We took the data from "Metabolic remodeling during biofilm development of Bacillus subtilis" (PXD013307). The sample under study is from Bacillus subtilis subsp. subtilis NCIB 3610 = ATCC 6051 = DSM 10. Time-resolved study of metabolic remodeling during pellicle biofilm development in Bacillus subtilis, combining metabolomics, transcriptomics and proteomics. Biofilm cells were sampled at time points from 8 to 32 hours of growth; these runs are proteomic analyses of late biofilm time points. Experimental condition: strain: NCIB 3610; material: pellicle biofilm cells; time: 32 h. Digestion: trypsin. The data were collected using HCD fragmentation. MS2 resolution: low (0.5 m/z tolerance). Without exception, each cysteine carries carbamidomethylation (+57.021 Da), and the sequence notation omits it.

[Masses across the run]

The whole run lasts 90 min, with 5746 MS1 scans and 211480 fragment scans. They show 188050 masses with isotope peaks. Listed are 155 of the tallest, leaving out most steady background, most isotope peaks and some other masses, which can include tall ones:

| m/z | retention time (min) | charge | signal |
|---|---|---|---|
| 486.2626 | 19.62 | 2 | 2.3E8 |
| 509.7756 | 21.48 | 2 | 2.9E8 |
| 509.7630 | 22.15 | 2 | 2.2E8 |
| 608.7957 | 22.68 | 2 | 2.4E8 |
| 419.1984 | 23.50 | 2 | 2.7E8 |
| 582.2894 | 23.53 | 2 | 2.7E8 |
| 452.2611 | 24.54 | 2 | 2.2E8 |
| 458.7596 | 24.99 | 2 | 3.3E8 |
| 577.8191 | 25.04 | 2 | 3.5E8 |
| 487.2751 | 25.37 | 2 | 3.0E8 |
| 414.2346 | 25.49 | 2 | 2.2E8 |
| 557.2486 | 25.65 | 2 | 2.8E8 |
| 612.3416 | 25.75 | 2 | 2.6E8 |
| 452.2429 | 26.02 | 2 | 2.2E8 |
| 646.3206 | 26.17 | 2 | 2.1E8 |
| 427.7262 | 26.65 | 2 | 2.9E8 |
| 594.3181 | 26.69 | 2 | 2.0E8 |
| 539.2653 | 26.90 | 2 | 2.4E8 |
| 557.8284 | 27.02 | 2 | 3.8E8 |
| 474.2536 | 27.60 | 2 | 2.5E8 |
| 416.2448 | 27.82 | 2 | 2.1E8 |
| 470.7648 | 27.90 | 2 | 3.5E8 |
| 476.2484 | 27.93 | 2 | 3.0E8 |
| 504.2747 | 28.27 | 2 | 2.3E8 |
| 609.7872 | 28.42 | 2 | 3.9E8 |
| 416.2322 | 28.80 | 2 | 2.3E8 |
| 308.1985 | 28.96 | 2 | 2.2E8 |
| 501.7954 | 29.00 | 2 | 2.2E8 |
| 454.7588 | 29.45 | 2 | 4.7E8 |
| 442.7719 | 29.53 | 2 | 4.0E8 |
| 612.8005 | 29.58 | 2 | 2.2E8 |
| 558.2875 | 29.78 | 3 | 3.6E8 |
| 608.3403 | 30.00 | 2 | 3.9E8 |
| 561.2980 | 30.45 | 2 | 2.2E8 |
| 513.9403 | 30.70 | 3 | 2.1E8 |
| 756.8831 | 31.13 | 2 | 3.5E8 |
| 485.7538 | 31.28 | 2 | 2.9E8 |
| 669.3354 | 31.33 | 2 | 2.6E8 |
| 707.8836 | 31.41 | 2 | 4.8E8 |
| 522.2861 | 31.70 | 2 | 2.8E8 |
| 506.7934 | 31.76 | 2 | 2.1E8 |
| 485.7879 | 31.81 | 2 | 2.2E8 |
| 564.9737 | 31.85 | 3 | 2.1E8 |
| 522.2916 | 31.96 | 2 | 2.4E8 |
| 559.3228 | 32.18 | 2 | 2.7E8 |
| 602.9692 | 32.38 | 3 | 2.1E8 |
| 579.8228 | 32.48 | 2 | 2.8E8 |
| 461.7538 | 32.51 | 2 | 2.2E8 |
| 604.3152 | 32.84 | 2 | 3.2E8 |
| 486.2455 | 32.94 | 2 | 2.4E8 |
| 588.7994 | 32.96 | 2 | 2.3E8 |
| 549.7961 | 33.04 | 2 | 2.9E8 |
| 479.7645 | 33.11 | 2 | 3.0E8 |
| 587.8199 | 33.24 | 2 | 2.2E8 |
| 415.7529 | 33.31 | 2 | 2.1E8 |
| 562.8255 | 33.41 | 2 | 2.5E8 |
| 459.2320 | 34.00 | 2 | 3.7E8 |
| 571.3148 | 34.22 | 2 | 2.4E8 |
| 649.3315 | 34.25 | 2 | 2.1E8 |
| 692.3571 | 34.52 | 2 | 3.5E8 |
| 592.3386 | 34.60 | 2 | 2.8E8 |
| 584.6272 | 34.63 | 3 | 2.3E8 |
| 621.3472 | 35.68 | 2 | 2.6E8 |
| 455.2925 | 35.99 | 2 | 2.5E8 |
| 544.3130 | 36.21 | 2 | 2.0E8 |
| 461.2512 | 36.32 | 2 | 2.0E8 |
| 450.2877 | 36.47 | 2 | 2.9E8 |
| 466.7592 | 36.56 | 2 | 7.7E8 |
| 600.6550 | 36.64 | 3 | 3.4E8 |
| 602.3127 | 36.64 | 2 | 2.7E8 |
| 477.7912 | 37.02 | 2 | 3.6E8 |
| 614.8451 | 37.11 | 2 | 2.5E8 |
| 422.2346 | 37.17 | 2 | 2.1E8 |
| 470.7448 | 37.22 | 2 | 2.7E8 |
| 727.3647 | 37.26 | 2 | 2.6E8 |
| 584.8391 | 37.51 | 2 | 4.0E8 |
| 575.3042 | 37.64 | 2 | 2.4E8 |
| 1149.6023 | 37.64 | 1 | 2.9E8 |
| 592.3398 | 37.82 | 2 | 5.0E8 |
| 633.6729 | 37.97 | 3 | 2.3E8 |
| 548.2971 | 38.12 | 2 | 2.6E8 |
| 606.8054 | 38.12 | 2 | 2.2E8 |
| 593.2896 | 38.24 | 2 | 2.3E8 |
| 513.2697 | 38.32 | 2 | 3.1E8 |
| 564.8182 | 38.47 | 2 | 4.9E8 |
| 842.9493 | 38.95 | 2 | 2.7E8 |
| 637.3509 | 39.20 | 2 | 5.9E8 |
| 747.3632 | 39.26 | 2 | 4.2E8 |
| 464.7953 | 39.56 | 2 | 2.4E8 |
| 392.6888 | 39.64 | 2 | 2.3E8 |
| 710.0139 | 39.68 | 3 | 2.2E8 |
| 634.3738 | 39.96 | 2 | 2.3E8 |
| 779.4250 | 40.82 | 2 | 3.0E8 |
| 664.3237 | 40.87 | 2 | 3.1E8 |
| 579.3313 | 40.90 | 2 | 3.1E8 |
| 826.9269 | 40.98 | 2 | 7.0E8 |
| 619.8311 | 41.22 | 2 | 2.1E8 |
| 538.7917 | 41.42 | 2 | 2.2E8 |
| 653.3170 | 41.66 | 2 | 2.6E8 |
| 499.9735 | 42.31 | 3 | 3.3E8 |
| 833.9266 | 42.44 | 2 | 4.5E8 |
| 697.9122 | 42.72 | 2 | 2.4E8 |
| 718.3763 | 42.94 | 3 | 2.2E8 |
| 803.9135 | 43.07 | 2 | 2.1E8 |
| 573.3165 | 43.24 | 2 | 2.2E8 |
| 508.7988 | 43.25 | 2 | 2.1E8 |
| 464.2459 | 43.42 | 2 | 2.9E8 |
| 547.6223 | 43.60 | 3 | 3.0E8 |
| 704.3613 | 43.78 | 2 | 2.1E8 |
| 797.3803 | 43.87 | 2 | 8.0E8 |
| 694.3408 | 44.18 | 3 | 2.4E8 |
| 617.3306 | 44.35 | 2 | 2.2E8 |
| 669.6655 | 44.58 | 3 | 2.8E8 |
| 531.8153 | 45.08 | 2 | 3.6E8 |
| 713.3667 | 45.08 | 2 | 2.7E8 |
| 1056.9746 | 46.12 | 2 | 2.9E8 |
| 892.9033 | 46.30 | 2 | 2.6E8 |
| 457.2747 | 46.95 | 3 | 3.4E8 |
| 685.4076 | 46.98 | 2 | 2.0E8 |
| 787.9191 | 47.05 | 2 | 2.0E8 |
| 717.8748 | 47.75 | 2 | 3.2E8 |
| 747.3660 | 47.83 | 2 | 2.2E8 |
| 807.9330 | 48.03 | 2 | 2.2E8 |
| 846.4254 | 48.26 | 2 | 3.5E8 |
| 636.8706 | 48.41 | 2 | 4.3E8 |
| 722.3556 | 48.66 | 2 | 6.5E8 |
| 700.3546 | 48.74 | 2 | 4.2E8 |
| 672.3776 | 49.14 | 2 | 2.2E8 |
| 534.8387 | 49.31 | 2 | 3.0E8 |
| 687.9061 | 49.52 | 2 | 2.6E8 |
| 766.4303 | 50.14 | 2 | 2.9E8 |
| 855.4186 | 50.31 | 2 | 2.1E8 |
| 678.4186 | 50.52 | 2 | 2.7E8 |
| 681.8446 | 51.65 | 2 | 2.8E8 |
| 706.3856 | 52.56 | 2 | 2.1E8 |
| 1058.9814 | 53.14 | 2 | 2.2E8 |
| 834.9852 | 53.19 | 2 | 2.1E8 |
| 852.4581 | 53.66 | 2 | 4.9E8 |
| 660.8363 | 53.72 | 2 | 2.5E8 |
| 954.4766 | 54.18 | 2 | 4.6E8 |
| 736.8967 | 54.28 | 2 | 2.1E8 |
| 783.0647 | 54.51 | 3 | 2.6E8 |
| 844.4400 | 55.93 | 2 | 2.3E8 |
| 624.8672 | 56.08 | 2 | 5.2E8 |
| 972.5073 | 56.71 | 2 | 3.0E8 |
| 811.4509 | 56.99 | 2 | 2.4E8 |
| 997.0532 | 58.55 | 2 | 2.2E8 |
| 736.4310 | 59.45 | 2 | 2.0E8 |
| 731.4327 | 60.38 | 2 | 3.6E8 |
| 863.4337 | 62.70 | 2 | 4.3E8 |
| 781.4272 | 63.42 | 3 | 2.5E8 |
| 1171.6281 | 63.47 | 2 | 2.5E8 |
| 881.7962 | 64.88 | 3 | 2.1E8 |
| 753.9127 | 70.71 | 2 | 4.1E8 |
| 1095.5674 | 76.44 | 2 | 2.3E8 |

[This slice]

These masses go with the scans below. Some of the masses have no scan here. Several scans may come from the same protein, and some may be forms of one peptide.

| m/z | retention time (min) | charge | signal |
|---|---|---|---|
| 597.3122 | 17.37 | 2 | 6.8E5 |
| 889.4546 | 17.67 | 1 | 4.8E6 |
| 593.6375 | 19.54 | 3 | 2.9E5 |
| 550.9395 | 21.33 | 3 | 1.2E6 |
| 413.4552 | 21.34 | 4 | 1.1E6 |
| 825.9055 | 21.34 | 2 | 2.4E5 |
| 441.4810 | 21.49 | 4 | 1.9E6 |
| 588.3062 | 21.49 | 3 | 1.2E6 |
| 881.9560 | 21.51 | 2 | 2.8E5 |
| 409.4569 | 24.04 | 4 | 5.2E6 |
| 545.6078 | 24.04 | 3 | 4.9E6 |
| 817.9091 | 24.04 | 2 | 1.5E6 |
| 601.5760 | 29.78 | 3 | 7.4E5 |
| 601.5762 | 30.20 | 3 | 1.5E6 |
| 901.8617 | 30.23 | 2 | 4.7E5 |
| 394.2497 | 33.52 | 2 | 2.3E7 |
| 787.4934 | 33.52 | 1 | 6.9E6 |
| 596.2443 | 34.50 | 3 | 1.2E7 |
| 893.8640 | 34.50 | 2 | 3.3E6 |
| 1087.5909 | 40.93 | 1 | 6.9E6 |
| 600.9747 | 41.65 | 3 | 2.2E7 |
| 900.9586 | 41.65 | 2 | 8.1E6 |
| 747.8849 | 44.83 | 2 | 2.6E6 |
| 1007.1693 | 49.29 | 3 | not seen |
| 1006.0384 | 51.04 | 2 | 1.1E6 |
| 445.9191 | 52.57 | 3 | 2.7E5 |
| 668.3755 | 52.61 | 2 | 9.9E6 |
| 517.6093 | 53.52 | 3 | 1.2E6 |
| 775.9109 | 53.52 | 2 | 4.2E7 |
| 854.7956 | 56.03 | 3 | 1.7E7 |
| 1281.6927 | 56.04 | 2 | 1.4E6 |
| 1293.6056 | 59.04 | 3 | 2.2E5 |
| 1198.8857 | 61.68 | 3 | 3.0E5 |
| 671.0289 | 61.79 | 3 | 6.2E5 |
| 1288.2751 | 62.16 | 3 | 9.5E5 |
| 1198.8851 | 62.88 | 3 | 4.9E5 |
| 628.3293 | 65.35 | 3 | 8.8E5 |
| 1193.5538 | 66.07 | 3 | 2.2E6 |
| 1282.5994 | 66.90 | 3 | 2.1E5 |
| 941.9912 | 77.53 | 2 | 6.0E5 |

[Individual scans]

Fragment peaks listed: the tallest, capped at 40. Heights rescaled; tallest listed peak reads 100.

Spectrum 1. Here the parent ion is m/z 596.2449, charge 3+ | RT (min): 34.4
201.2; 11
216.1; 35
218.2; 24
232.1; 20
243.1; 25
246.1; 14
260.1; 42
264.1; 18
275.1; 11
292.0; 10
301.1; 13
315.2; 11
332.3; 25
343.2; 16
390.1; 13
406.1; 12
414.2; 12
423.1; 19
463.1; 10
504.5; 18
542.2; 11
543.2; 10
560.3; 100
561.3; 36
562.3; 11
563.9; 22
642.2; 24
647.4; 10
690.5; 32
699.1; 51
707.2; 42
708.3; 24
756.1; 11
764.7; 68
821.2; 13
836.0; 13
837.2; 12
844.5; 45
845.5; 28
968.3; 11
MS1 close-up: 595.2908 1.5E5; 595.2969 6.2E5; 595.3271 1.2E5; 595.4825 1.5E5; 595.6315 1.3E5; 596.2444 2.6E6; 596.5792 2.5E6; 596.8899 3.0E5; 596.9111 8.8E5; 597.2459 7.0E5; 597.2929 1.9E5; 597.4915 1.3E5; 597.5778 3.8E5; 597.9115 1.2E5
Fragment matches:
218.2  y2
332.3  y3
463.1  y4
560.3  y5
707.2  y6
423.1  y7²⁺
504.5  y8²⁺
642.2  y10²⁺
699.1  y11²⁺
764.7  y12²⁺
260.1  b2
821.2  b13²⁺
201.2  y2-NH3
315.2  y3-NH3
542.2  y5-H2O
232.1  a2 or y4²⁺
844.5  y13²⁺ or y7
561.3  y5 M+1
708.3  y6 M+1
Interpretation: VCMNCDYHFPMNAK, 0.99
Protein: Acetyl-coenzyme A carboxylase carboxyl transferase subunit beta (accD, C0SP93)

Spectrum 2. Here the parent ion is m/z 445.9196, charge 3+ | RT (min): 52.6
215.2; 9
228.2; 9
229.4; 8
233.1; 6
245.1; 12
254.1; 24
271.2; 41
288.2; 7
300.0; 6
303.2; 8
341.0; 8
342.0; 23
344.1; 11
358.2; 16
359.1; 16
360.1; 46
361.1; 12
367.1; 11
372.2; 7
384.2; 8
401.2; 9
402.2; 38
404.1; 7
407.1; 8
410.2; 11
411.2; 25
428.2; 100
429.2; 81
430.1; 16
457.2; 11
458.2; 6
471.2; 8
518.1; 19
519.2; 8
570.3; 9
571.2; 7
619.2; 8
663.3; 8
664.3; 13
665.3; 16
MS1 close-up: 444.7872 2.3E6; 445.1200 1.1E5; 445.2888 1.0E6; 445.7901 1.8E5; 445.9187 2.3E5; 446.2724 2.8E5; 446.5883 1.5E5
Fragment matches:
303.2  y3
360.1  y4
518.1  y6
619.2  y7
344.1  b3
457.2  b4
410.2  b7²⁺
570.3  b5 or y11²⁺
361.1  y4 M+1
519.2  y6 M+1
Interpretation: VPFIIFTASGGAR, 0.99
Protein: Acetyl-coenzyme A carboxylase carboxyl transferase subunit beta (accD, C0SP93)

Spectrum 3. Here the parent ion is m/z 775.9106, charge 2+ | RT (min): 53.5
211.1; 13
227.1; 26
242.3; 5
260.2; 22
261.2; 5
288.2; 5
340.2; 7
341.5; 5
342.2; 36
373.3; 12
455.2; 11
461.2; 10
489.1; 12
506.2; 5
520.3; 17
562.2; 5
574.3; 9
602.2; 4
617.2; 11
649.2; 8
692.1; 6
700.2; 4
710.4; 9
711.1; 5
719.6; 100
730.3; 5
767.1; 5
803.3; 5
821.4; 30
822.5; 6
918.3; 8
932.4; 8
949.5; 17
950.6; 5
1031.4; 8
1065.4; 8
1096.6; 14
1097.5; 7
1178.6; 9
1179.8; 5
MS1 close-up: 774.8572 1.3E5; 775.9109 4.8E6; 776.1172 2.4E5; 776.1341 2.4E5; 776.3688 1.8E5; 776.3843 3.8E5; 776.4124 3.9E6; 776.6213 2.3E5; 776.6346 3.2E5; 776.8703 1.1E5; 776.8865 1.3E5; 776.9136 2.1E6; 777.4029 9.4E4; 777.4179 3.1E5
Fragment matches:
260.2  y2
373.3  y3
520.3  y4
649.2  y5
821.4  y7
949.5  y8
1096.6  y9
719.6  y12²⁺
211.1  b2
340.2  b3
455.2  b4
602.2  b5
730.3  b6
1031.4  b9
1178.6  b10
242.3  y2-H2O
710.4  y12-H2O²⁺
574.3  a5
767.1  precursor-H2O²⁺
822.5  y7 M+1
950.6  y8 M+1
1097.5  y9 M+1
Interpretation: LPEDFQTAEFLLK, 0.99
Protein: Acetyl-coenzyme A carboxylase carboxyl transferase subunit beta (accD, C0SP93)

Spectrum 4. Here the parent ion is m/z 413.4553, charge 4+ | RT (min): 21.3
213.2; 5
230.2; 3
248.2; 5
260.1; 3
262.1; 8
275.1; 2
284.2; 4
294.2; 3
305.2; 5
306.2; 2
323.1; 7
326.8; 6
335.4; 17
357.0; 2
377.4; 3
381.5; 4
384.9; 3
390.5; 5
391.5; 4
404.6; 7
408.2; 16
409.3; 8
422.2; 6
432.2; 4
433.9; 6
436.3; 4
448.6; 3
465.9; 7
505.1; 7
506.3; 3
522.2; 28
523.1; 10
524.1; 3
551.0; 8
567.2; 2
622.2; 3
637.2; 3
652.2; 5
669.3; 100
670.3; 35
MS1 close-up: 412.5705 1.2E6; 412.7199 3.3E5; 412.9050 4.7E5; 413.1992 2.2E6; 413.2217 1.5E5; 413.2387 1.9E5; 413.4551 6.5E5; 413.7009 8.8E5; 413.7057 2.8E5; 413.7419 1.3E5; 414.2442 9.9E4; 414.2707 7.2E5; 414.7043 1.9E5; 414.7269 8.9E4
Fragment matches:
294.2  y2
465.9  y7²⁺
323.1  b3
436.3  b4
408.2  a4
Interpretation: HGQLDAVIHRDDM(ox)K, 0.99
Protein: Acetyl-coenzyme A carboxylase carboxyl transferase subunit beta (accD, C0SP93)

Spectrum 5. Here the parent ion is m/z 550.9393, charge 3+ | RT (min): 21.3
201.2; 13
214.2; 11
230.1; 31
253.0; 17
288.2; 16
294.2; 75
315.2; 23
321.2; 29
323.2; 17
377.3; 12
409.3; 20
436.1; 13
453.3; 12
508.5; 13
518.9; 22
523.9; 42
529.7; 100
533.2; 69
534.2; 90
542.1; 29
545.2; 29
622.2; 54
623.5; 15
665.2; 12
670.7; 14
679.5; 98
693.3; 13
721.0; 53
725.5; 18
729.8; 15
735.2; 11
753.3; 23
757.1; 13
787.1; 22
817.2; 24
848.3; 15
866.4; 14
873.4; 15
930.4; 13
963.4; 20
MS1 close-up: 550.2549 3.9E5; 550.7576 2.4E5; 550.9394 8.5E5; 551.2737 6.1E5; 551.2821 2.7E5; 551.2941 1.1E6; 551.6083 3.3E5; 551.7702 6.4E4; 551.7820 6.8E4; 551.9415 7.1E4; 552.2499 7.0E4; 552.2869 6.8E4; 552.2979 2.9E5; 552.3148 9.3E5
Same neutral mass as scan 4, at another charge and at about the same time. Shared peaks include that scan's b3, b4 and y2.
Fragment matches:
294.2  y2
523.9  y4
817.2  y6
930.4  y7
665.2  y11²⁺
757.1  y13²⁺
323.2  b3
436.1  b4
622.2  b6
721.0  b7
679.5  b12²⁺
453.3  b12³⁺
753.3  b13²⁺
533.2  b5-H2O
534.2  b5-NH3
545.2  precursor-H2O³⁺
Interpretation: HGQLDAVIHRDDM(ox)K, 0.99
Protein: Acetyl-coenzyme A carboxylase carboxyl transferase subunit beta (accD, C0SP93)

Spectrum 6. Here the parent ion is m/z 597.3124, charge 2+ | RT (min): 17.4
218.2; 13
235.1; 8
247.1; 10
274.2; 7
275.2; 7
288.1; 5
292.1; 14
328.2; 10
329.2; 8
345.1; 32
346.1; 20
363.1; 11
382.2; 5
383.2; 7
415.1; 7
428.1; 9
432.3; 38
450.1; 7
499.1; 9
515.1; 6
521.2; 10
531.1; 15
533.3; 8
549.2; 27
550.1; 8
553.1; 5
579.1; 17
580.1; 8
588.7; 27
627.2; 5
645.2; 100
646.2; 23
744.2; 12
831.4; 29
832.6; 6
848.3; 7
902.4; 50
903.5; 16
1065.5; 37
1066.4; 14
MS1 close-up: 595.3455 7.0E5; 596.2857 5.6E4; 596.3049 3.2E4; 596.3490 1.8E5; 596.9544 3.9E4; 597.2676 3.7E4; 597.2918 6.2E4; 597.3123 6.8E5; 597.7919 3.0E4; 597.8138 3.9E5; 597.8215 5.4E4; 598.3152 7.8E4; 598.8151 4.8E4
Fragment matches:
218.2  y2
645.2  y6
744.2  y7
831.4  y8
902.4  y9
1065.5  y10
533.3  y10²⁺
292.1  b2
363.1  b3
450.1  b4
549.2  b5
848.3  b8
328.2  y3-H2O
627.2  y6-H2O
274.2  b2-H2O
345.1  b3-H2O
432.3  b4-H2O
521.2  a5
346.1  y3 or b3-NH3
531.1  y5-NH3 or b5-H2O
550.1  b5 M+1
832.6  y8 M+1
903.5  y9 M+1
1066.4  y10 M+1
Interpretation: KYASVPSDQAK, 0.99
Protein: Acetyl-coenzyme A carboxylase carboxyl transferase subunit beta (accD, C0SP93)

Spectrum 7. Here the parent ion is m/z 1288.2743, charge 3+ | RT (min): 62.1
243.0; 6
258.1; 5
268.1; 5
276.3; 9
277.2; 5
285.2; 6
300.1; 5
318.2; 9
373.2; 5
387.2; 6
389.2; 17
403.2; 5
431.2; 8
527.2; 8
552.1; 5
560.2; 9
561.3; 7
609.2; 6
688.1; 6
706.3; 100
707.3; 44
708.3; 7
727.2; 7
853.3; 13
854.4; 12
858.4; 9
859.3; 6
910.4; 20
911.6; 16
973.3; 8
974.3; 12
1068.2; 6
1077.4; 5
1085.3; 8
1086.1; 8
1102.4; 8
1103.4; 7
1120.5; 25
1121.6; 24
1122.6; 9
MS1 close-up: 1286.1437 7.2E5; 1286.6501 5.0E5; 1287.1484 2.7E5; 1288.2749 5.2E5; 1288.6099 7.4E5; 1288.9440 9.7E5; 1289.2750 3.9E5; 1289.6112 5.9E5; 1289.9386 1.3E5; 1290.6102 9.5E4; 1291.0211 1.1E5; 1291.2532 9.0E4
Fragment matches:
389.2  y3
609.2  y5
706.3  y6
853.3  y7
910.4  y8
1120.5  y10
285.2  b2
527.2  b4
858.4  b7
973.3  b8
1102.4  b9
258.1  y2-H2O
268.1  b2-NH3
707.3  y6 M+1
859.3  b7 M+1
1103.4  b9 M+1
Interpretation: QRIESLMDEQSFEEFNQGMLSENPLGFPGYLEK, 0.90
Protein: Acetyl-coenzyme A carboxylase carboxyl transferase subunit beta (accD, C0SP93)

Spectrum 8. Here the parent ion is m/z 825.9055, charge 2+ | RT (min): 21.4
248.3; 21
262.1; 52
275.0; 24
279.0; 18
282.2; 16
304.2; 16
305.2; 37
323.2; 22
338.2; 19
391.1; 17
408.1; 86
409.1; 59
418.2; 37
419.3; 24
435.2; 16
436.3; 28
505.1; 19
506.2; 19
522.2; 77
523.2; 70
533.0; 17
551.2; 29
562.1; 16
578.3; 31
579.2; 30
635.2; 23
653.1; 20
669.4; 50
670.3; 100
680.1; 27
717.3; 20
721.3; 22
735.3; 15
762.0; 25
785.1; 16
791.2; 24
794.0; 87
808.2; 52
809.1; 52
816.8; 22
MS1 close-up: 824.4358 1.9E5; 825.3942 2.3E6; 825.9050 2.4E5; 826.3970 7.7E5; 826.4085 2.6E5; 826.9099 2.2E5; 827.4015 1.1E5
The same neutral mass as scan 5, in a different charge state and at about the same time. Recurring here: that scan's b3, b4 and b7.
Fragment matches:
680.1  y5
323.2  b3
436.3  b4
551.2  b5
721.3  b7
391.1  y3-H2O
305.2  b3-H2O
418.2  b4-H2O
533.0  b5-H2O
506.2  y4-H2O or y8-H2O²⁺
816.8  precursor-H2O²⁺
Interpretation: HGQLDAVIHRDDM(ox)K, 0.99
Protein: Acetyl-coenzyme A carboxylase carboxyl transferase subunit beta (accD, C0SP93)

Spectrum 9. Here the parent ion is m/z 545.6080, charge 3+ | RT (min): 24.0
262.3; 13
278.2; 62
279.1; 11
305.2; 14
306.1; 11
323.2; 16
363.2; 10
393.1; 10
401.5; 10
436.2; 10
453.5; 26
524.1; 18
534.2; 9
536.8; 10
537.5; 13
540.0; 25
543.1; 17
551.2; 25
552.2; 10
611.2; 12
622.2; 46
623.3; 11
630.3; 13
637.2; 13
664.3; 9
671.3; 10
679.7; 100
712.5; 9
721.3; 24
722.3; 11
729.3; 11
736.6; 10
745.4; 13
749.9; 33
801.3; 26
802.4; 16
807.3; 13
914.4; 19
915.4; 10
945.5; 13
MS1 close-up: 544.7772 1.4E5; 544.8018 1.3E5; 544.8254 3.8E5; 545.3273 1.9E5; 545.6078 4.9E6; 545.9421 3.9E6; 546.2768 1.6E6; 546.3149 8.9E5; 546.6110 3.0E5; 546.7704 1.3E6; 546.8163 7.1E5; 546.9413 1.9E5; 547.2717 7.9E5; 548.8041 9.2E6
Against scan 4, the neutral mass is about 15.99 Da lighter. The peaks in common include scan 4's b3 and b4. Moved by the same mass: scan 4's y2 to 278.2.
Fragment matches:
278.2  y2
393.1  y3
664.3  y5
801.3  y6
914.4  y7
543.1  y9²⁺
323.2  b3
436.2  b4
551.2  b5
721.3  b7
679.7  b12²⁺
305.2  b3-H2O
622.2  b6 or b11²⁺
552.2  b5 M+1
722.3  b7 M+1
802.4  y6 M+1
915.4  y7 M+1
Interpretation: HGQLDAVIHRDDMK, 0.99
Protein: Acetyl-coenzyme A carboxylase carboxyl transferase subunit beta (accD, C0SP93)

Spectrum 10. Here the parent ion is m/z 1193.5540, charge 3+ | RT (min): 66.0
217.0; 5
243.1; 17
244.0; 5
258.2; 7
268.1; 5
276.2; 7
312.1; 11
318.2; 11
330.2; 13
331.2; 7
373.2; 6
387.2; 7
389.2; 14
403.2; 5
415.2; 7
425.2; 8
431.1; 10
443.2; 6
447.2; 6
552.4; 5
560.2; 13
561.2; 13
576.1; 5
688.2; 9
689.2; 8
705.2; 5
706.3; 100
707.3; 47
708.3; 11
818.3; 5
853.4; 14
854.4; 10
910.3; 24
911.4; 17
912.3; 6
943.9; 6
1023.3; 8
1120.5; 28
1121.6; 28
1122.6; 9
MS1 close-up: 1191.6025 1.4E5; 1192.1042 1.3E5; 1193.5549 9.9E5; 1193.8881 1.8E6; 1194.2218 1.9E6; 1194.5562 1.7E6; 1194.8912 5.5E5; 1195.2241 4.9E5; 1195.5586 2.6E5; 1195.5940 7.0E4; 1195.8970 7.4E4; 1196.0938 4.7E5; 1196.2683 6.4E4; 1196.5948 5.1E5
Compared with scan 7, the neutral mass is about 284.16 Da lighter. The peaks in common include that scan's y3, y6, y7, y8 and y10. Moved by the same mass: that scan's b4 to 243.1 (b2 here), b9 to 818.3 (b7 here).
Fragment matches:
276.2  y2
389.2  y3
552.4  y4
706.3  y6
853.4  y7
910.3  y8
1120.5  y10
561.2  y10²⁺
243.1  b2
330.2  b3
443.2  b4
818.3  b7
258.2  y2-H2O
312.1  b3-H2O
425.2  b4-H2O
415.2  a4
707.3  y6 M+1
854.4  y7 M+1
911.4  y8 M+1
Interpretation: IESLMDEQSFEEFNQGMLSENPLGFPGYLEK, 0.90
Protein: Acetyl-coenzyme A carboxylase carboxyl transferase subunit beta (accD, C0SP93)

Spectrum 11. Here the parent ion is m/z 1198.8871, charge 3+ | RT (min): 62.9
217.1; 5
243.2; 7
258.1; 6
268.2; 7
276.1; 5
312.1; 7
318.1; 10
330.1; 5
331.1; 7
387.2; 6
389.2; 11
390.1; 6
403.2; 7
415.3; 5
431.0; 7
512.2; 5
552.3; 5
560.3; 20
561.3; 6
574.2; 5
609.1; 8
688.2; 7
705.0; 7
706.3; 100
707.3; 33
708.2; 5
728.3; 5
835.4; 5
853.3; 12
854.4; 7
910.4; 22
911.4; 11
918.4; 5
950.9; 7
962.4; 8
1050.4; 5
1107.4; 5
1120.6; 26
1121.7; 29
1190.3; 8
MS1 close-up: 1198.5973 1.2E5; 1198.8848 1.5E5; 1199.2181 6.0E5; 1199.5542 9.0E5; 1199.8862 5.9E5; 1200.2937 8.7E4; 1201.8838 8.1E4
Compared with scan 10, this peptide measures about 16.00 Da heavier. Shared peaks include scan 10's b3, y2, y3, y4, y6, y7, y8 and y10.
Fragment matches:
276.1  y2
389.2  y3
552.3  y4
609.1  y5
706.3  y6
853.3  y7
910.4  y8
512.2  y9²⁺
1120.6  y10
243.2  b2
330.1  b3
962.4  b8
950.9  b16²⁺
258.1  y2-H2O
835.4  y7-H2O
312.1  b3-H2O
1107.4  b19-H2O²⁺
707.3  y6 M+1
854.4  y7 M+1
911.4  y8 M+1
Interpretation: IESLM(ox)DEQSFEEFNQGMLSENPLGFPGYLEK, 0.55; alternatively IESLMDEQSFEEFNQGM(ox)LSENPLGFPGYLEK, 0.35
Protein: Acetyl-coenzyme A carboxylase carboxyl transferase subunit beta (accD, C0SP93)

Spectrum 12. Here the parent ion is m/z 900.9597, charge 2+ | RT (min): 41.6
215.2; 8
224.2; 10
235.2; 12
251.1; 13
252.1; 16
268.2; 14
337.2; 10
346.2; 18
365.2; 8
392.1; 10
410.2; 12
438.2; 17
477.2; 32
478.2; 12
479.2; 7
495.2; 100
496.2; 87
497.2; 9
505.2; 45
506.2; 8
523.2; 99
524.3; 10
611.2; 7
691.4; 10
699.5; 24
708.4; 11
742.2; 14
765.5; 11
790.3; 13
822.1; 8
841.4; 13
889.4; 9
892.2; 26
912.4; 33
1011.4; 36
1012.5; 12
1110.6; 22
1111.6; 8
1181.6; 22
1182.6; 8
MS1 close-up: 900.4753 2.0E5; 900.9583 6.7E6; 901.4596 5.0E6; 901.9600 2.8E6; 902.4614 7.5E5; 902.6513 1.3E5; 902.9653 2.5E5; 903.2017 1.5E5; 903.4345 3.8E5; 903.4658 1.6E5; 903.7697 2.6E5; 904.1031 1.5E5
Fragment matches:
611.2  y5
742.2  y6
841.4  y7
912.4  y8
1011.4  y9
1110.6  y10
1181.6  y11
708.4  y13²⁺
765.5  y15²⁺
822.1  y16²⁺
523.2  b6
691.4  b8
790.3  b9
889.4  b10
392.1  y3-NH3
699.5  y13-H2O²⁺
505.2  b6-H2O
495.2  a6
892.2  precursor-H2O²⁺
524.3  b6 M+1
1012.5  y9 M+1
1111.6  y10 M+1
1182.6  y11 M+1
Interpretation: GTIGGHPAVVAVMDSSFR, 0.99
Protein: Acetyl-coenzyme A carboxylase carboxyl transferase subunit beta (accD, C0SP93)

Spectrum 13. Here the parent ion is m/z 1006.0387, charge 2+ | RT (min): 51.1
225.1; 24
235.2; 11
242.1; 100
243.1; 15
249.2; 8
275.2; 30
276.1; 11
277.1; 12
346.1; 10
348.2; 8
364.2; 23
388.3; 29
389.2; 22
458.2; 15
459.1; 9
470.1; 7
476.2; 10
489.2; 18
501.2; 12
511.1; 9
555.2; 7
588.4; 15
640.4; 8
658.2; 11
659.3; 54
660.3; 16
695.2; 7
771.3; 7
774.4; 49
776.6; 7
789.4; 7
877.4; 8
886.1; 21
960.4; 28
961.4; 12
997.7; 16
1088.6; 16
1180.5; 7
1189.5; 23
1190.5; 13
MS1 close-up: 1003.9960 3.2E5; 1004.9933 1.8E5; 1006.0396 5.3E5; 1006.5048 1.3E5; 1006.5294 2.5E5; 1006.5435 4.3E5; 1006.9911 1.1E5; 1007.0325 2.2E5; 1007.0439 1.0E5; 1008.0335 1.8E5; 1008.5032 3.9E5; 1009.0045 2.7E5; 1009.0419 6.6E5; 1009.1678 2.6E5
Fragment matches:
275.2  y2
388.3  y3
489.2  y4
659.3  y6
695.2  y12²⁺
242.1  b2
389.2  b3
476.2  b4
225.1  b2-NH3
458.2  b4-H2O
660.3  y6 M+1
Interpretation: LQFSFEATQWNGLTIKK, 0.99
Protein: Major biofilm matrix component (tasA, P54507)

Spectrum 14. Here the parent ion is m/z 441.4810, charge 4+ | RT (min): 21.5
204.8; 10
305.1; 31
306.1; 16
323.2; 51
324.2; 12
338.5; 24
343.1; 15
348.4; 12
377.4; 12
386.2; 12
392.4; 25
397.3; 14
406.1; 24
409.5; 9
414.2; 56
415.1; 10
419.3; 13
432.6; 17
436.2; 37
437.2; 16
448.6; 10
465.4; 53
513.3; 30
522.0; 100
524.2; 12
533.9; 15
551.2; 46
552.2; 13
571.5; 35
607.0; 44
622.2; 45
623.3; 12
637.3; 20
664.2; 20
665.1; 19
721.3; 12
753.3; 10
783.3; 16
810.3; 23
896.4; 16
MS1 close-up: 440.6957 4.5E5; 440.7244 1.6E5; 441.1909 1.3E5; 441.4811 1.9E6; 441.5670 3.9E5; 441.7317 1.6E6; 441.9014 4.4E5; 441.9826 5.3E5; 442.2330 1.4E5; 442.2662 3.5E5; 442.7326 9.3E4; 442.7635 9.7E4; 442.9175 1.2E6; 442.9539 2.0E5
Against scan 9, this peptide measures about 128.09 Da heavier. The peaks in common include scan 9's b3, b4, b5 and b7. Shifted by that mass, divided by the ion's charge: scan 9's y2 to 406.1 (y3 here), y9²⁺ to 607.0 (y10²⁺ here).
Fragment matches:
406.1  y3
465.4  y7²⁺
522.0  y8²⁺
348.4  y8³⁺
571.5  y9²⁺
607.0  y10²⁺
664.2  y11²⁺
323.2  b3
436.2  b4
551.2  b5
622.2  b6
721.3  b7
305.1  b3-H2O
552.2  b5 M+1
623.3  b6 M+1
Interpretation: HGQLDAVIHRDDMKK, 0.99
Protein: Acetyl-coenzyme A carboxylase carboxyl transferase subunit beta (accD, C0SP93)

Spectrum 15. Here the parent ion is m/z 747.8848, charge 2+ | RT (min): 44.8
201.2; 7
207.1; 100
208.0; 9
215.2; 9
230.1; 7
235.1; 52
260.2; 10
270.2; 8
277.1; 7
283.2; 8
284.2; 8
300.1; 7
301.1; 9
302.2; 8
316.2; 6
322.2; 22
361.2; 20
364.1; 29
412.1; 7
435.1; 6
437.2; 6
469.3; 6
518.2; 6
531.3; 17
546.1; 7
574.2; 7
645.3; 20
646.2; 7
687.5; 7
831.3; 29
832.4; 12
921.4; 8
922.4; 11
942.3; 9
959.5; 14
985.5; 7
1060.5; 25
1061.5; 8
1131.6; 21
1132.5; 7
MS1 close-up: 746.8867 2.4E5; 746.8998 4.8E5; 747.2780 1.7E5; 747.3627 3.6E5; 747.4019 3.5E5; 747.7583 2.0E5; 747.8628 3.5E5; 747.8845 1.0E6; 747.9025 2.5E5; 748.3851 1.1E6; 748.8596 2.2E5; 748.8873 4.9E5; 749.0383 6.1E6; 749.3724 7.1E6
Fragment matches:
260.2  y2
361.2  y3
531.3  y5
645.3  y6
831.3  y7
959.5  y8
1060.5  y9
1131.6  y10
235.1  b2
364.1  b3
435.1  b4
518.2  b5-H2O
207.1  a2
1061.5  y9 M+1
1132.5  y10 M+1
Interpretation: SFEATQWNGLTIK, 0.99
Protein: Major biofilm matrix component (tasA, P54507)

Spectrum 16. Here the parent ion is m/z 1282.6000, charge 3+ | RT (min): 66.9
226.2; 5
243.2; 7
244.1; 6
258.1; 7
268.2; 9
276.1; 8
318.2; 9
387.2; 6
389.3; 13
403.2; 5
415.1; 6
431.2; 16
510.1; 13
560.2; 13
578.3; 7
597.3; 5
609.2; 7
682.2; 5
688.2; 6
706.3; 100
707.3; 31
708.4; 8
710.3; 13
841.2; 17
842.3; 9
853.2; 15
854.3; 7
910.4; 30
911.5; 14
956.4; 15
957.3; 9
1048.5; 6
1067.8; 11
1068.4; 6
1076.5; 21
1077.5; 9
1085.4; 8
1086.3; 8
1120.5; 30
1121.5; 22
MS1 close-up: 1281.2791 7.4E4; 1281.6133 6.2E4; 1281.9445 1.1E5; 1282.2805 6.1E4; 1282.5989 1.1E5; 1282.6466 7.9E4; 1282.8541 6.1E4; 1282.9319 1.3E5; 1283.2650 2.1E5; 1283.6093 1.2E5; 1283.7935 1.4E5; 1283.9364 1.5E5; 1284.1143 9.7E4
Relative to scan 7, the neutral mass is about 17.02 Da lighter. Shared peaks include that scan's y3, y5, y6, y8 and y10. Shifted by that mass: that scan's b2 to 268.2, b4 to 510.1, b7 to 841.2, b8 to 956.4, b9 to 1085.4.
Fragment matches:
276.1  y2
389.3  y3
609.2  y5
706.3  y6
910.4  y8
1120.5  y10
268.2  b2
510.1  b4
597.3  b5
710.3  b6
841.2  b7
956.4  b8
1085.4  b9
1076.5  b18²⁺
258.1  y2-H2O
688.2  y6-H2O
1068.4  b9-NH3
853.2  b14²⁺ or y7
707.3  y6 M+1
842.3  b7 M+1
911.5  y8 M+1
957.3  b8 M+1
1121.5  y10 M+1
Interpretation: (pyro)-QRIESLMDEQSFEEFNQGMLSENPLGFPGYLEK, 0.99
Protein: Acetyl-coenzyme A carboxylase carboxyl transferase subunit beta (accD, C0SP93)

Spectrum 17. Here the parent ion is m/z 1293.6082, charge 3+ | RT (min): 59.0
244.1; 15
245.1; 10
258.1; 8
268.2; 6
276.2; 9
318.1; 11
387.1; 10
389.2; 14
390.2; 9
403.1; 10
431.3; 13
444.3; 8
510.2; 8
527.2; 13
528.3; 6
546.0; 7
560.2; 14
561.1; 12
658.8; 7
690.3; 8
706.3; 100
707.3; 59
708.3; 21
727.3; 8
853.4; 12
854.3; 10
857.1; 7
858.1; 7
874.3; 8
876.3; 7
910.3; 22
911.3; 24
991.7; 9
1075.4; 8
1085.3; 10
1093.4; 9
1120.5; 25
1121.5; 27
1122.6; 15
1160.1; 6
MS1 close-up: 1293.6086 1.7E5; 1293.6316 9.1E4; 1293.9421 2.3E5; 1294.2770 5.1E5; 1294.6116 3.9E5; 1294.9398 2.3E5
Fragment matches:
389.2  y3
706.3  y6
853.4  y7
910.3  y8
1120.5  y10
876.3  y16²⁺
527.2  b4
727.3  b6
874.3  b7
1093.4  b18²⁺
258.1  y2-H2O
510.2  b4-NH3
707.3  y6 M+1
Interpretation: QRIESLM(ox)DEQSFEEFNQGMLSENPLGFPGYLEK, 0.45; alternatively QRIESLMDEQSFEEFNQGM(ox)LSENPLGFPGYLEK, 0.40
Protein: Acetyl-coenzyme A carboxylase carboxyl transferase subunit beta (accD, C0SP93)

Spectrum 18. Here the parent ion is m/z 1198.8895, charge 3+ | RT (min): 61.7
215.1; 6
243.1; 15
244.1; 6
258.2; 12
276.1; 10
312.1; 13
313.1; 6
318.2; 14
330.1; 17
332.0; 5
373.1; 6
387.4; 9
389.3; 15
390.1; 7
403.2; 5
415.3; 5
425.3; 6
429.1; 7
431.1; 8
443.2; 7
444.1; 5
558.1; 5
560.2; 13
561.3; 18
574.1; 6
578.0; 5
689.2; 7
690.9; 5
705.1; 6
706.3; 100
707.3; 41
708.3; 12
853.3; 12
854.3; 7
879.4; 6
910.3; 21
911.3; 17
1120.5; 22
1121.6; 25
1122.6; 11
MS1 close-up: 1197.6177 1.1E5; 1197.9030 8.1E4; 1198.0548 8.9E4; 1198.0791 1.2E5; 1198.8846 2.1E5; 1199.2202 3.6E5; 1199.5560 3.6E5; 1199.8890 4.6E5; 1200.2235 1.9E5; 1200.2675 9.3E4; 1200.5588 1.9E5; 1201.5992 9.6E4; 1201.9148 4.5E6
Compared with scan 10, this peptide measures about 16.01 Da heavier. Shared peaks include that scan's b3, b4, y2, y3, y6, y7, y8 and y10.
Fragment matches:
276.1  y2
389.3  y3
706.3  y6
853.3  y7
910.3  y8
1120.5  y10
243.1  b2
330.1  b3
443.2  b4
574.1  b5
689.2  b6
312.1  b3-H2O
215.1  a2
415.3  a4
707.3  y6 M+1
854.3  y7 M+1
Interpretation: IESLMDEQSFEEFNQGM(ox)LSENPLGFPGYLEK, 0.80; alternatively IESLM(ox)DEQSFEEFNQGMLSENPLGFPGYLEK, 0.10
Protein: Acetyl-coenzyme A carboxylase carboxyl transferase subunit beta (accD, C0SP93)

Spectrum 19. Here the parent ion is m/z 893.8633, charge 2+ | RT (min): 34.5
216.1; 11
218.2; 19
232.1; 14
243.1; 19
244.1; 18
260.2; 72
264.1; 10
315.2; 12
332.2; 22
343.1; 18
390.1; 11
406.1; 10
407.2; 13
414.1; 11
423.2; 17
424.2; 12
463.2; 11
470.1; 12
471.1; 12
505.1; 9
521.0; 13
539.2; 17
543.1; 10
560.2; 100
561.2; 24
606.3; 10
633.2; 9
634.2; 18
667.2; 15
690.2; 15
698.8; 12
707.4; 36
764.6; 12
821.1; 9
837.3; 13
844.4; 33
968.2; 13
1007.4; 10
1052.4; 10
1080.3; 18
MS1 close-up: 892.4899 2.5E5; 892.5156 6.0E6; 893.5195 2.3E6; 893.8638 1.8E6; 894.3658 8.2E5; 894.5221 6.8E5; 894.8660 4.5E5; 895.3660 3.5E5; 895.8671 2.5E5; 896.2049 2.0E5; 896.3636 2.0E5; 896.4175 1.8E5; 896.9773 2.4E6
The same neutral mass as scan 1, in a different charge state and at about the same time. The peaks in common include that scan's b2, y2, y3, y4, y5, y6, y11²⁺ and y12²⁺.
Fragment matches:
218.2  y2
332.2  y3
463.2  y4
560.2  y5
707.4  y6
844.4  y7
1007.4  y8
698.8  y11²⁺
764.6  y12²⁺
260.2  b2
505.1  b4
1080.3  b8
315.2  y3-NH3
232.1  a2
1052.4  a8
561.2  y5 M+1
Interpretation: VCMNCDYHFPMNAK, 0.99
Protein: Acetyl-coenzyme A carboxylase carboxyl transferase subunit beta (accD, C0SP93)

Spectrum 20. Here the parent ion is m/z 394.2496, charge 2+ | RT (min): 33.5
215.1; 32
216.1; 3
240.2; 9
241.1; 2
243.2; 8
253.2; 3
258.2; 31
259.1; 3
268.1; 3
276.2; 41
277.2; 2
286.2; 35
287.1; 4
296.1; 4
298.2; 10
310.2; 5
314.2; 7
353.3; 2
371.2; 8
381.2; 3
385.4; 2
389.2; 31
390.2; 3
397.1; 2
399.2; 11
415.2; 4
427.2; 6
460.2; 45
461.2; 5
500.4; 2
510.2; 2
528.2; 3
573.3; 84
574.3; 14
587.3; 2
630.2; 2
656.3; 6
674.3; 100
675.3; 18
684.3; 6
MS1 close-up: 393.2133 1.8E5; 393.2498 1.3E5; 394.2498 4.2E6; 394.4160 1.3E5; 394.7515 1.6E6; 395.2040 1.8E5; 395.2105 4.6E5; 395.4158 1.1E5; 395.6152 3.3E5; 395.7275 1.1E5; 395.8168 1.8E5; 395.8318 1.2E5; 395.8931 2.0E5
Fragment matches:
276.2  y2
389.2  y3
460.2  y4
573.3  y5
674.3  y6
215.1  b2
399.2  b4
656.3  y6-H2O
310.2  b3-H2O
381.2  b4-H2O
390.2  y3 M+1
461.2  y4 M+1
574.3  y5 M+1
675.3  y6 M+1
Interpretation: ITLAIEK, 0.90
Protein: Acetyl-coenzyme A carboxylase carboxyl transferase subunit beta (accD, C0SP93)

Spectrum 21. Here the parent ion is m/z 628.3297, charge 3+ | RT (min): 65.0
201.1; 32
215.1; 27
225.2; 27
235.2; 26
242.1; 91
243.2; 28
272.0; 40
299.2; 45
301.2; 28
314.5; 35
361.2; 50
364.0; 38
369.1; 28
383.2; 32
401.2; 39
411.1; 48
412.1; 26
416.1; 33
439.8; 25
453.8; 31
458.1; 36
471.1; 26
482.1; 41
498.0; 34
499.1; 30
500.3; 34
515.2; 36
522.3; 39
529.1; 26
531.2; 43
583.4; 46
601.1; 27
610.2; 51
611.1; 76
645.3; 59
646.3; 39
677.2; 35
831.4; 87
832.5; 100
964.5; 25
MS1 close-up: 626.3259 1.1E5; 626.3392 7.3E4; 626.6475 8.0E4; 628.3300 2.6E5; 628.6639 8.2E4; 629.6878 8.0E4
Relative to scan 15, this peptide measures about 388.21 Da heavier. Recurring here: that scan's y3, y6 and y7.
Fragment matches:
361.2  y3
645.3  y6
831.4  y7
242.1  b2
677.2  b11²⁺
453.8  b8-H2O²⁺
531.2  y5 or y9²⁺
Interpretation: LQFSFEATQWNGLTIK, 0.90
Protein: Major biofilm matrix component (tasA, P54507)

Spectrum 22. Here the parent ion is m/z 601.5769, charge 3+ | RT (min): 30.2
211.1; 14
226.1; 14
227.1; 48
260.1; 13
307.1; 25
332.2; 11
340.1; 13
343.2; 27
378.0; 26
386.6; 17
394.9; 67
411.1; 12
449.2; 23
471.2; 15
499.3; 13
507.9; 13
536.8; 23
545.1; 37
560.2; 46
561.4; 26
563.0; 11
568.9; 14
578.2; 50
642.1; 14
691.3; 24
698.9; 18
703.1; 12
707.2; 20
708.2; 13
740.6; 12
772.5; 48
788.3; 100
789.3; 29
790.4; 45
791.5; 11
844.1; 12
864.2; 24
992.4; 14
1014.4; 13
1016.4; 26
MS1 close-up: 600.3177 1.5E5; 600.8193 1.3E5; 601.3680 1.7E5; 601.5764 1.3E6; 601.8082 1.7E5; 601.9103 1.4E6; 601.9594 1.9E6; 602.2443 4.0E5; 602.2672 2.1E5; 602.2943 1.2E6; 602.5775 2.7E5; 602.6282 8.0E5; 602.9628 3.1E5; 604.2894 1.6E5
Compared with scan 1, this peptide measures about 16.00 Da heavier. The peaks in common include scan 1's b2, y3, y5, y6, y10²⁺ and y11²⁺. Shifted by that mass, divided by the ion's charge: that scan's y12²⁺ to 772.5.
Fragment matches:
332.2  y3
560.2  y5
707.2  y6
642.1  y10²⁺
698.9  y11²⁺
772.5  y12²⁺
568.9  y13³⁺
260.1  b2
471.2  b7-H2O²⁺
Interpretation: VCM(ox)NCDYHFPMNAK, 0.99
Protein: Acetyl-coenzyme A carboxylase carboxyl transferase subunit beta (accD, C0SP93)

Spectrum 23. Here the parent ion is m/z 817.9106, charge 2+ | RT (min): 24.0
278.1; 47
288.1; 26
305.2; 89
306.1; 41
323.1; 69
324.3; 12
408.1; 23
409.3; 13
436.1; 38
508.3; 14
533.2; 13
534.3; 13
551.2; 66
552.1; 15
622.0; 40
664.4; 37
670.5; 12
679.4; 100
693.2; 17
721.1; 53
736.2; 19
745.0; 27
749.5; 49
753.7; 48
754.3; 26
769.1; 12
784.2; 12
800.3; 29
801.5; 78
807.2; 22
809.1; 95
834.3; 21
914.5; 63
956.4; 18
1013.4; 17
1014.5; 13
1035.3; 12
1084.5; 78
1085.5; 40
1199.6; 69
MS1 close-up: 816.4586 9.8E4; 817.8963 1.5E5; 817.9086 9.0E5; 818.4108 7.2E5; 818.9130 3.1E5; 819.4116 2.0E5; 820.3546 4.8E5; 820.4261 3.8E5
Same neutral mass as scan 9, at another charge and at about the same time. Shared peaks include scan 9's b3, b4, b5, b12²⁺, y2, y5, y6 and y7.
Fragment matches:
278.1  y2
508.3  y4
664.4  y5
801.5  y6
914.5  y7
1013.4  y8
1084.5  y9
1199.6  y10
749.5  y13²⁺
323.1  b3
436.1  b4
551.2  b5
834.3  b8
679.4  b12²⁺
745.0  b13²⁺
784.2  y6-NH3
533.2  b5-H2O
534.3  b5-NH3
408.1  a4
622.0  b6 or b11²⁺
721.1  b7 or y12²⁺
809.1  precursor-H2O²⁺
552.1  b5 M+1
1014.5  y8 M+1
1085.5  y9 M+1
Interpretation: HGQLDAVIHRDDMK, 0.99
Protein: Acetyl-coenzyme A carboxylase carboxyl transferase subunit beta (accD, C0SP93)

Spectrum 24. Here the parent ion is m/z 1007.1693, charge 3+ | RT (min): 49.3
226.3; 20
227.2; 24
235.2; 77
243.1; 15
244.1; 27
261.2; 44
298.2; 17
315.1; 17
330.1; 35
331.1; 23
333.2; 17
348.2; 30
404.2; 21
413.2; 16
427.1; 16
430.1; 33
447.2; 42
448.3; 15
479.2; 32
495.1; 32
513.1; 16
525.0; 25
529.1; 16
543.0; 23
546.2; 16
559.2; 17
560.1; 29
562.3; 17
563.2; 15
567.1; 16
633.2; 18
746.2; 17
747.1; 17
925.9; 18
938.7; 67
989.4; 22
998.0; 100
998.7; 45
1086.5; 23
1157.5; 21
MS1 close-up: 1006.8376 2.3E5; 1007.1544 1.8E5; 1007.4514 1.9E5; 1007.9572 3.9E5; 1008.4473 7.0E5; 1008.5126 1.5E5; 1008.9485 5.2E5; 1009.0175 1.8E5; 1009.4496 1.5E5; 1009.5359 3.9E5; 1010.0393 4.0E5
Fragment matches: no ion series assigned
Interpretation: no confident match

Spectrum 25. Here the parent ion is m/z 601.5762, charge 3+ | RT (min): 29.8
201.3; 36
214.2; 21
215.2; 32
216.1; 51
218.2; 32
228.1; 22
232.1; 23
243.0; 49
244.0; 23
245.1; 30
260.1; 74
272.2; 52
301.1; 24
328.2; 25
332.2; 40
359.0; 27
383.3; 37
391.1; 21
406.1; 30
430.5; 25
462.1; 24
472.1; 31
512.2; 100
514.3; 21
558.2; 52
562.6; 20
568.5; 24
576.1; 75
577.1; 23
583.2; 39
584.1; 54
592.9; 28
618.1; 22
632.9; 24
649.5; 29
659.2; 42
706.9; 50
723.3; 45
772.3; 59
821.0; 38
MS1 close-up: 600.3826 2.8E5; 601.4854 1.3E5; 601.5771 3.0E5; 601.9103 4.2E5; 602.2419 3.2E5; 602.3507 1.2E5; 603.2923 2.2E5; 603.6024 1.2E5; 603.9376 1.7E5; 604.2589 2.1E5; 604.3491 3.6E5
Same precursor as scan 22 and at about the same time. A modification may sit on another residue here, which would move the fragments between the two sites. The peaks in common include that scan's b2, y3 and y12²⁺.
Fragment matches:
218.2  y2
332.2  y3
576.1  y5
723.3  y6
430.5  y7²⁺
512.2  y8²⁺
706.9  y11²⁺
772.3  y12²⁺
260.1  b2
391.1  b3
472.1  b7²⁺
462.1  y4-NH3
232.1  a2
577.1  y5 M+1
Interpretation: VCMNCDYHFPM(ox)NAK, 0.99
Protein: Acetyl-coenzyme A carboxylase carboxyl transferase subunit beta (accD, C0SP93)

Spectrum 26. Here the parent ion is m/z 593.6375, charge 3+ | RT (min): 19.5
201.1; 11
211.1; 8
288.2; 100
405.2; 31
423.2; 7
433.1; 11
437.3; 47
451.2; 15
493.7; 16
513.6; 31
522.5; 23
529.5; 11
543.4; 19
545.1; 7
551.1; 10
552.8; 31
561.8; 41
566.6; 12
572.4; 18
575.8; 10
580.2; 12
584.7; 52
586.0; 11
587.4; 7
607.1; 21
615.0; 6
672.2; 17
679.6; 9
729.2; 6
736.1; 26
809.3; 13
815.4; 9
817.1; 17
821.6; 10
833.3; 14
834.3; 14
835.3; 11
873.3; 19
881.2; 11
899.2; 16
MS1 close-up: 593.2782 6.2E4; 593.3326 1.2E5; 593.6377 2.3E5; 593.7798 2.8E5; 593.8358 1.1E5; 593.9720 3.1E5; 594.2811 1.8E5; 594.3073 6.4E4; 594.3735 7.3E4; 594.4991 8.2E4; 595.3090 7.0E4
Relative to scan 14, the neutral mass is about 16.00 Da heavier. Shared peaks include scan 14's b5. Shifted by that mass, divided by the ion's charge: scan 14's y10²⁺ to 615.0, y11²⁺ to 672.2.
Fragment matches:
615.0  y10²⁺
672.2  y11²⁺
729.2  y12²⁺
821.6  y14²⁺
551.1  b5
679.6  b12²⁺
817.1  b14²⁺
545.1  b14³⁺
Interpretation: HGQLDAVIHRDDM(ox)KK, 0.90
Protein: Acetyl-coenzyme A carboxylase carboxyl transferase subunit beta (accD, C0SP93)

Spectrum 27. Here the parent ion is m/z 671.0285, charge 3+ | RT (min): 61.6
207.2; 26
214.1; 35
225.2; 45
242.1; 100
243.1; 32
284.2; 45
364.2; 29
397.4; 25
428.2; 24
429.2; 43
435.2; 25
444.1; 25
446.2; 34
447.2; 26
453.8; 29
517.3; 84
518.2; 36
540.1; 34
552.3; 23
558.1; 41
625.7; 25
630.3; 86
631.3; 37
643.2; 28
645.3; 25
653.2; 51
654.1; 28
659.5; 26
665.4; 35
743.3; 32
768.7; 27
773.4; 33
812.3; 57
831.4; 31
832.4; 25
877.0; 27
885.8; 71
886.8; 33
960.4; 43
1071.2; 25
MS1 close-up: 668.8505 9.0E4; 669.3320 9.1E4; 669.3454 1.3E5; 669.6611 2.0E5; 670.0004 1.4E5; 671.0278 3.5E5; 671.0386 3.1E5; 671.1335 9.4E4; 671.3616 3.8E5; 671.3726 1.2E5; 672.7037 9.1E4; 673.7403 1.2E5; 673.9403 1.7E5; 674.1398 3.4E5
Fragment matches:
659.5  y6
773.4  y7
630.3  y11²⁺
768.7  y13²⁺
885.8  y15²⁺
242.1  b2
453.8  b8-H2O²⁺
214.1  a2
812.3  b14²⁺ or y14²⁺
665.4  precursor-H2O³⁺
Interpretation: LQFSFEATQWNGLTIKK, 0.90
Protein: Major biofilm matrix component (tasA, P54507)

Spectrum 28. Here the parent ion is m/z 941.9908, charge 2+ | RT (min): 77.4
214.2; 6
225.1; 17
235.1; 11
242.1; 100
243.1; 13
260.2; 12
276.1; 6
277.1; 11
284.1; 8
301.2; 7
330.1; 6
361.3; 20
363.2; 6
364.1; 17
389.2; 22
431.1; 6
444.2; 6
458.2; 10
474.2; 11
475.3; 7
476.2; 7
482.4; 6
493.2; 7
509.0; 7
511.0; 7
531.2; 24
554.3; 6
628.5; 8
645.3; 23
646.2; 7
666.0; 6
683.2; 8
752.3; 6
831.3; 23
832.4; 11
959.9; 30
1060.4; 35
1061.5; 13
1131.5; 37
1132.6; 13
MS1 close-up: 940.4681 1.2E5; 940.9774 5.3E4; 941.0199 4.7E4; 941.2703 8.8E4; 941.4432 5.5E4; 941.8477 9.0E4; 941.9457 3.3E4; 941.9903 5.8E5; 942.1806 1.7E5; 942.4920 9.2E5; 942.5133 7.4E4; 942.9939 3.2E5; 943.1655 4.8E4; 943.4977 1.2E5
Same neutral mass as scan 21, in a different charge state, but 12 min later. The peaks in common include that scan's b2, y3, y6 and y7.
Fragment matches:
260.2  y2
361.3  y3
474.2  y4
531.2  y5
645.3  y6
831.3  y7
959.9  y8
1060.4  y9
1131.5  y10
242.1  b2
389.2  b3
476.2  b4
752.3  b6
628.5  y6-NH3
225.1  b2-NH3
458.2  b4-H2O
214.2  a2
646.2  y6 M+1
832.4  y7 M+1
1061.5  y9 M+1
1132.6  y10 M+1
Interpretation: LQFSFEATQWNGLTIK, 0.99
Protein: Major biofilm matrix component (tasA, P54507)

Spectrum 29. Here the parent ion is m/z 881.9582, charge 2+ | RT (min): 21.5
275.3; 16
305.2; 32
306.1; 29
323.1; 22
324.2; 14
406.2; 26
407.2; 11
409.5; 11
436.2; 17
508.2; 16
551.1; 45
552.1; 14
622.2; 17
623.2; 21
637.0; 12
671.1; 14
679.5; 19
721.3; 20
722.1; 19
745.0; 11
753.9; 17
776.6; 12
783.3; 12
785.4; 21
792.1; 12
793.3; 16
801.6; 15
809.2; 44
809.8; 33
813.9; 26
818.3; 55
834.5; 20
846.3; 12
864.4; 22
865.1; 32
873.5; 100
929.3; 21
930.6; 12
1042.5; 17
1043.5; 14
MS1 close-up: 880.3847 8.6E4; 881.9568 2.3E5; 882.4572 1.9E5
The same neutral mass as scan 14, at another charge and at about the same time. The peaks in common include scan 14's b3, b4, b5, b6, b7 and y3.
Fragment matches:
275.3  y2
406.2  y3
929.3  y7
1042.5  y8
323.1  b3
436.2  b4
551.1  b5
622.2  b6
721.3  b7
834.5  b8
679.5  b12²⁺
809.2  b14²⁺
305.2  b3-H2O
552.1  b5 M+1
1043.5  y8 M+1
Interpretation: HGQLDAVIHRDDMKK, 0.99
Protein: Acetyl-coenzyme A carboxylase carboxyl transferase subunit beta (accD, C0SP93)

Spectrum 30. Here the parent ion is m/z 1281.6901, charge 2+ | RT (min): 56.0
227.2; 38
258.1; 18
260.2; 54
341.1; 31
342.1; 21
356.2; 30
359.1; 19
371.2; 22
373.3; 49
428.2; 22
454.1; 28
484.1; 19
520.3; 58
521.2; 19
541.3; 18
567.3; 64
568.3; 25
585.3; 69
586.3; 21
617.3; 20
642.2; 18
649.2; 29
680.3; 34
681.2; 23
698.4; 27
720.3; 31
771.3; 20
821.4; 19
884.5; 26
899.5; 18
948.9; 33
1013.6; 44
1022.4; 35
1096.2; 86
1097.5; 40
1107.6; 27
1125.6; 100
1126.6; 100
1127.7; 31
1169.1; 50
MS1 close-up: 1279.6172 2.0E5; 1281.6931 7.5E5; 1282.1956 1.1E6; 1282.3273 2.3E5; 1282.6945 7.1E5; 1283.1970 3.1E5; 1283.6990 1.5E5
Against scan 3, this peptide measures about 1011.56 Da heavier. Shared peaks include that scan's y2, y3, y4, y5 and y7.
Fragment matches:
260.2  y2
373.3  y3
520.3  y4
649.2  y5
720.3  y6
821.4  y7
227.2  b2
356.2  b3
484.1  b4
585.3  b5
698.4  b6
884.5  b8
1125.6  b10
567.3  b5-H2O
680.3  b6-H2O
1107.6  b10-H2O
521.2  y4 M+1
586.3  b5 M+1
Interpretation: IIEQTIGEKLPEDFQTAEFLLK, 0.99
Protein: Acetyl-coenzyme A carboxylase carboxyl transferase subunit beta (accD, C0SP93)

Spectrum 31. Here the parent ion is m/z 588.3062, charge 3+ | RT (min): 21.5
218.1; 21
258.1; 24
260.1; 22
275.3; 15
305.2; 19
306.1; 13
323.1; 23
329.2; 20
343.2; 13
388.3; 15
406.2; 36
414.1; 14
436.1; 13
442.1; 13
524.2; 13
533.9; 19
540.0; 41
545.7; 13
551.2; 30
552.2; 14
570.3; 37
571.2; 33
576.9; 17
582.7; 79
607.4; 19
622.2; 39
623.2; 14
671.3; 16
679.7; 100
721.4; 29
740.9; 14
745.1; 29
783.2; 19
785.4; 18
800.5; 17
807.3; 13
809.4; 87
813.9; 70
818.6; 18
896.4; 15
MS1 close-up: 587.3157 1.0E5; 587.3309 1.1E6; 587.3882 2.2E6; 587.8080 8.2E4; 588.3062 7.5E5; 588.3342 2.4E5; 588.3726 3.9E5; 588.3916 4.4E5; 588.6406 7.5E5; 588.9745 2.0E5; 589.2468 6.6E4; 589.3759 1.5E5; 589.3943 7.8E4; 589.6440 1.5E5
Same neutral mass as scan 14, in a different charge state and at about the same time. Recurring here: that scan's b3, b4, b5, b6, b7 and y3.
Fragment matches:
275.3  y2
406.2  y3
813.9  y14²⁺
323.1  b3
436.1  b4
551.2  b5
622.2  b6
721.4  b7
679.7  b12²⁺
745.1  b13²⁺
809.4  b14²⁺
258.1  y2-NH3
552.2  b5 M+1
623.2  b6 M+1
Interpretation: HGQLDAVIHRDDMKK, 0.99
Protein: Acetyl-coenzyme A carboxylase carboxyl transferase subunit beta (accD, C0SP93)

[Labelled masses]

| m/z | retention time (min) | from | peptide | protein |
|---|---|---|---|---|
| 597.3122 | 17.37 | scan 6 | KYASVPSDQAK | accD |
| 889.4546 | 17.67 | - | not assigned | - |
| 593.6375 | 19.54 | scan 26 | HGQLDAVIHRDDM(ox)KK | accD |
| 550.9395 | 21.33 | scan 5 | HGQLDAVIHRDDM(ox)K | accD |
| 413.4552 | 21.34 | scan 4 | HGQLDAVIHRDDM(ox)K | accD |
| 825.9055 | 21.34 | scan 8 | HGQLDAVIHRDDM(ox)K | accD |
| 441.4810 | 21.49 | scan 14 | HGQLDAVIHRDDMKK | accD |
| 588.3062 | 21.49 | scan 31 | HGQLDAVIHRDDMKK | accD |
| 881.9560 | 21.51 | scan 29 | HGQLDAVIHRDDMKK | accD |
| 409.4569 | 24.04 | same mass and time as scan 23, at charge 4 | HGQLDAVIHRDDMK | accD |
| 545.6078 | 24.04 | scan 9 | HGQLDAVIHRDDMK | accD |
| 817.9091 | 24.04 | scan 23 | HGQLDAVIHRDDMK | accD |
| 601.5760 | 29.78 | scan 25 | VCMNCDYHFPM(ox)NAK | accD |
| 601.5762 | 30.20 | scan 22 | VCM(ox)NCDYHFPMNAK | accD |
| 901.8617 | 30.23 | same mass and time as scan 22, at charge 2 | VCM(ox)NCDYHFPMNAK | accD |
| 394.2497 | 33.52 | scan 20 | ITLAIEK | accD |
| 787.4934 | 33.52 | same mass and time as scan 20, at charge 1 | ITLAIEK | accD |
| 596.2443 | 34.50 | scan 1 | VCMNCDYHFPMNAK | accD |
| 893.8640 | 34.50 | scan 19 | VCMNCDYHFPMNAK | accD |
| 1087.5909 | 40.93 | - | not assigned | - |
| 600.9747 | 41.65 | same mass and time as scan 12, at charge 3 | GTIGGHPAVVAVMDSSFR | accD |
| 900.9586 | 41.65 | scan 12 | GTIGGHPAVVAVMDSSFR | accD |
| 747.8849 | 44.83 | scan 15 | SFEATQWNGLTIK | tasA |
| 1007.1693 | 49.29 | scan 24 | not assigned | - |
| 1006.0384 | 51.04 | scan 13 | LQFSFEATQWNGLTIKK | tasA |
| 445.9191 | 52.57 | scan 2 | VPFIIFTASGGAR | accD |
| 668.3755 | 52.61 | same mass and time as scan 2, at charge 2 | VPFIIFTASGGAR | accD |
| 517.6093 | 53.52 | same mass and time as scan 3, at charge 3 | LPEDFQTAEFLLK | accD |
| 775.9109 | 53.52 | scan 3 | LPEDFQTAEFLLK | accD |
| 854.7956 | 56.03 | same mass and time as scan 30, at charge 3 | IIEQTIGEKLPEDFQTAEFLLK | accD |
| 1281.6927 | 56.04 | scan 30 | IIEQTIGEKLPEDFQTAEFLLK | accD |
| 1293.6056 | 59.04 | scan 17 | QRIESLM(ox)DEQSFEEFNQGMLSENPLGFPGYLEK (site uncertain) | accD |
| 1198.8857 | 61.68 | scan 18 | IESLMDEQSFEEFNQGM(ox)LSENPLGFPGYLEK (site uncertain) | accD |
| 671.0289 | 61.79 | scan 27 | LQFSFEATQWNGLTIKK | tasA |
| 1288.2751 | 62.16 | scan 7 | QRIESLMDEQSFEEFNQGMLSENPLGFPGYLEK | accD |
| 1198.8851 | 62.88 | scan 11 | IESLM(ox)DEQSFEEFNQGMLSENPLGFPGYLEK (site uncertain) | accD |
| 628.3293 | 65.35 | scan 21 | LQFSFEATQWNGLTIK | tasA |
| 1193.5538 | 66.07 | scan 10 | IESLMDEQSFEEFNQGMLSENPLGFPGYLEK | accD |
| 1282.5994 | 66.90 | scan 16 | (pyro)-QRIESLMDEQSFEEFNQGMLSENPLGFPGYLEK | accD |
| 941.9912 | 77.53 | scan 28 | LQFSFEATQWNGLTIK | tasA |

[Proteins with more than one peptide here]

- Scans 1, 2, 3, 4, 5, 6, 7, 8, 9, 10, 11, 12, 14, 16, 17, 18, 19, 20, 22, 23, 25, 26, 29, 30 and 31: 11 peptides of Acetyl-coenzyme A carboxylase carboxyl transferase subunit beta (accD, C0SP93). These scans cover residues 11-21, 50-96, 115-132, 144-150, 156-168 and 234-270 of its 290 residues.
- Scans 13, 15, 21, 27 and 28: 3 peptides of Major biofilm matrix component (tasA, P54507). These scans cover residues 224-240 of its 261 residues.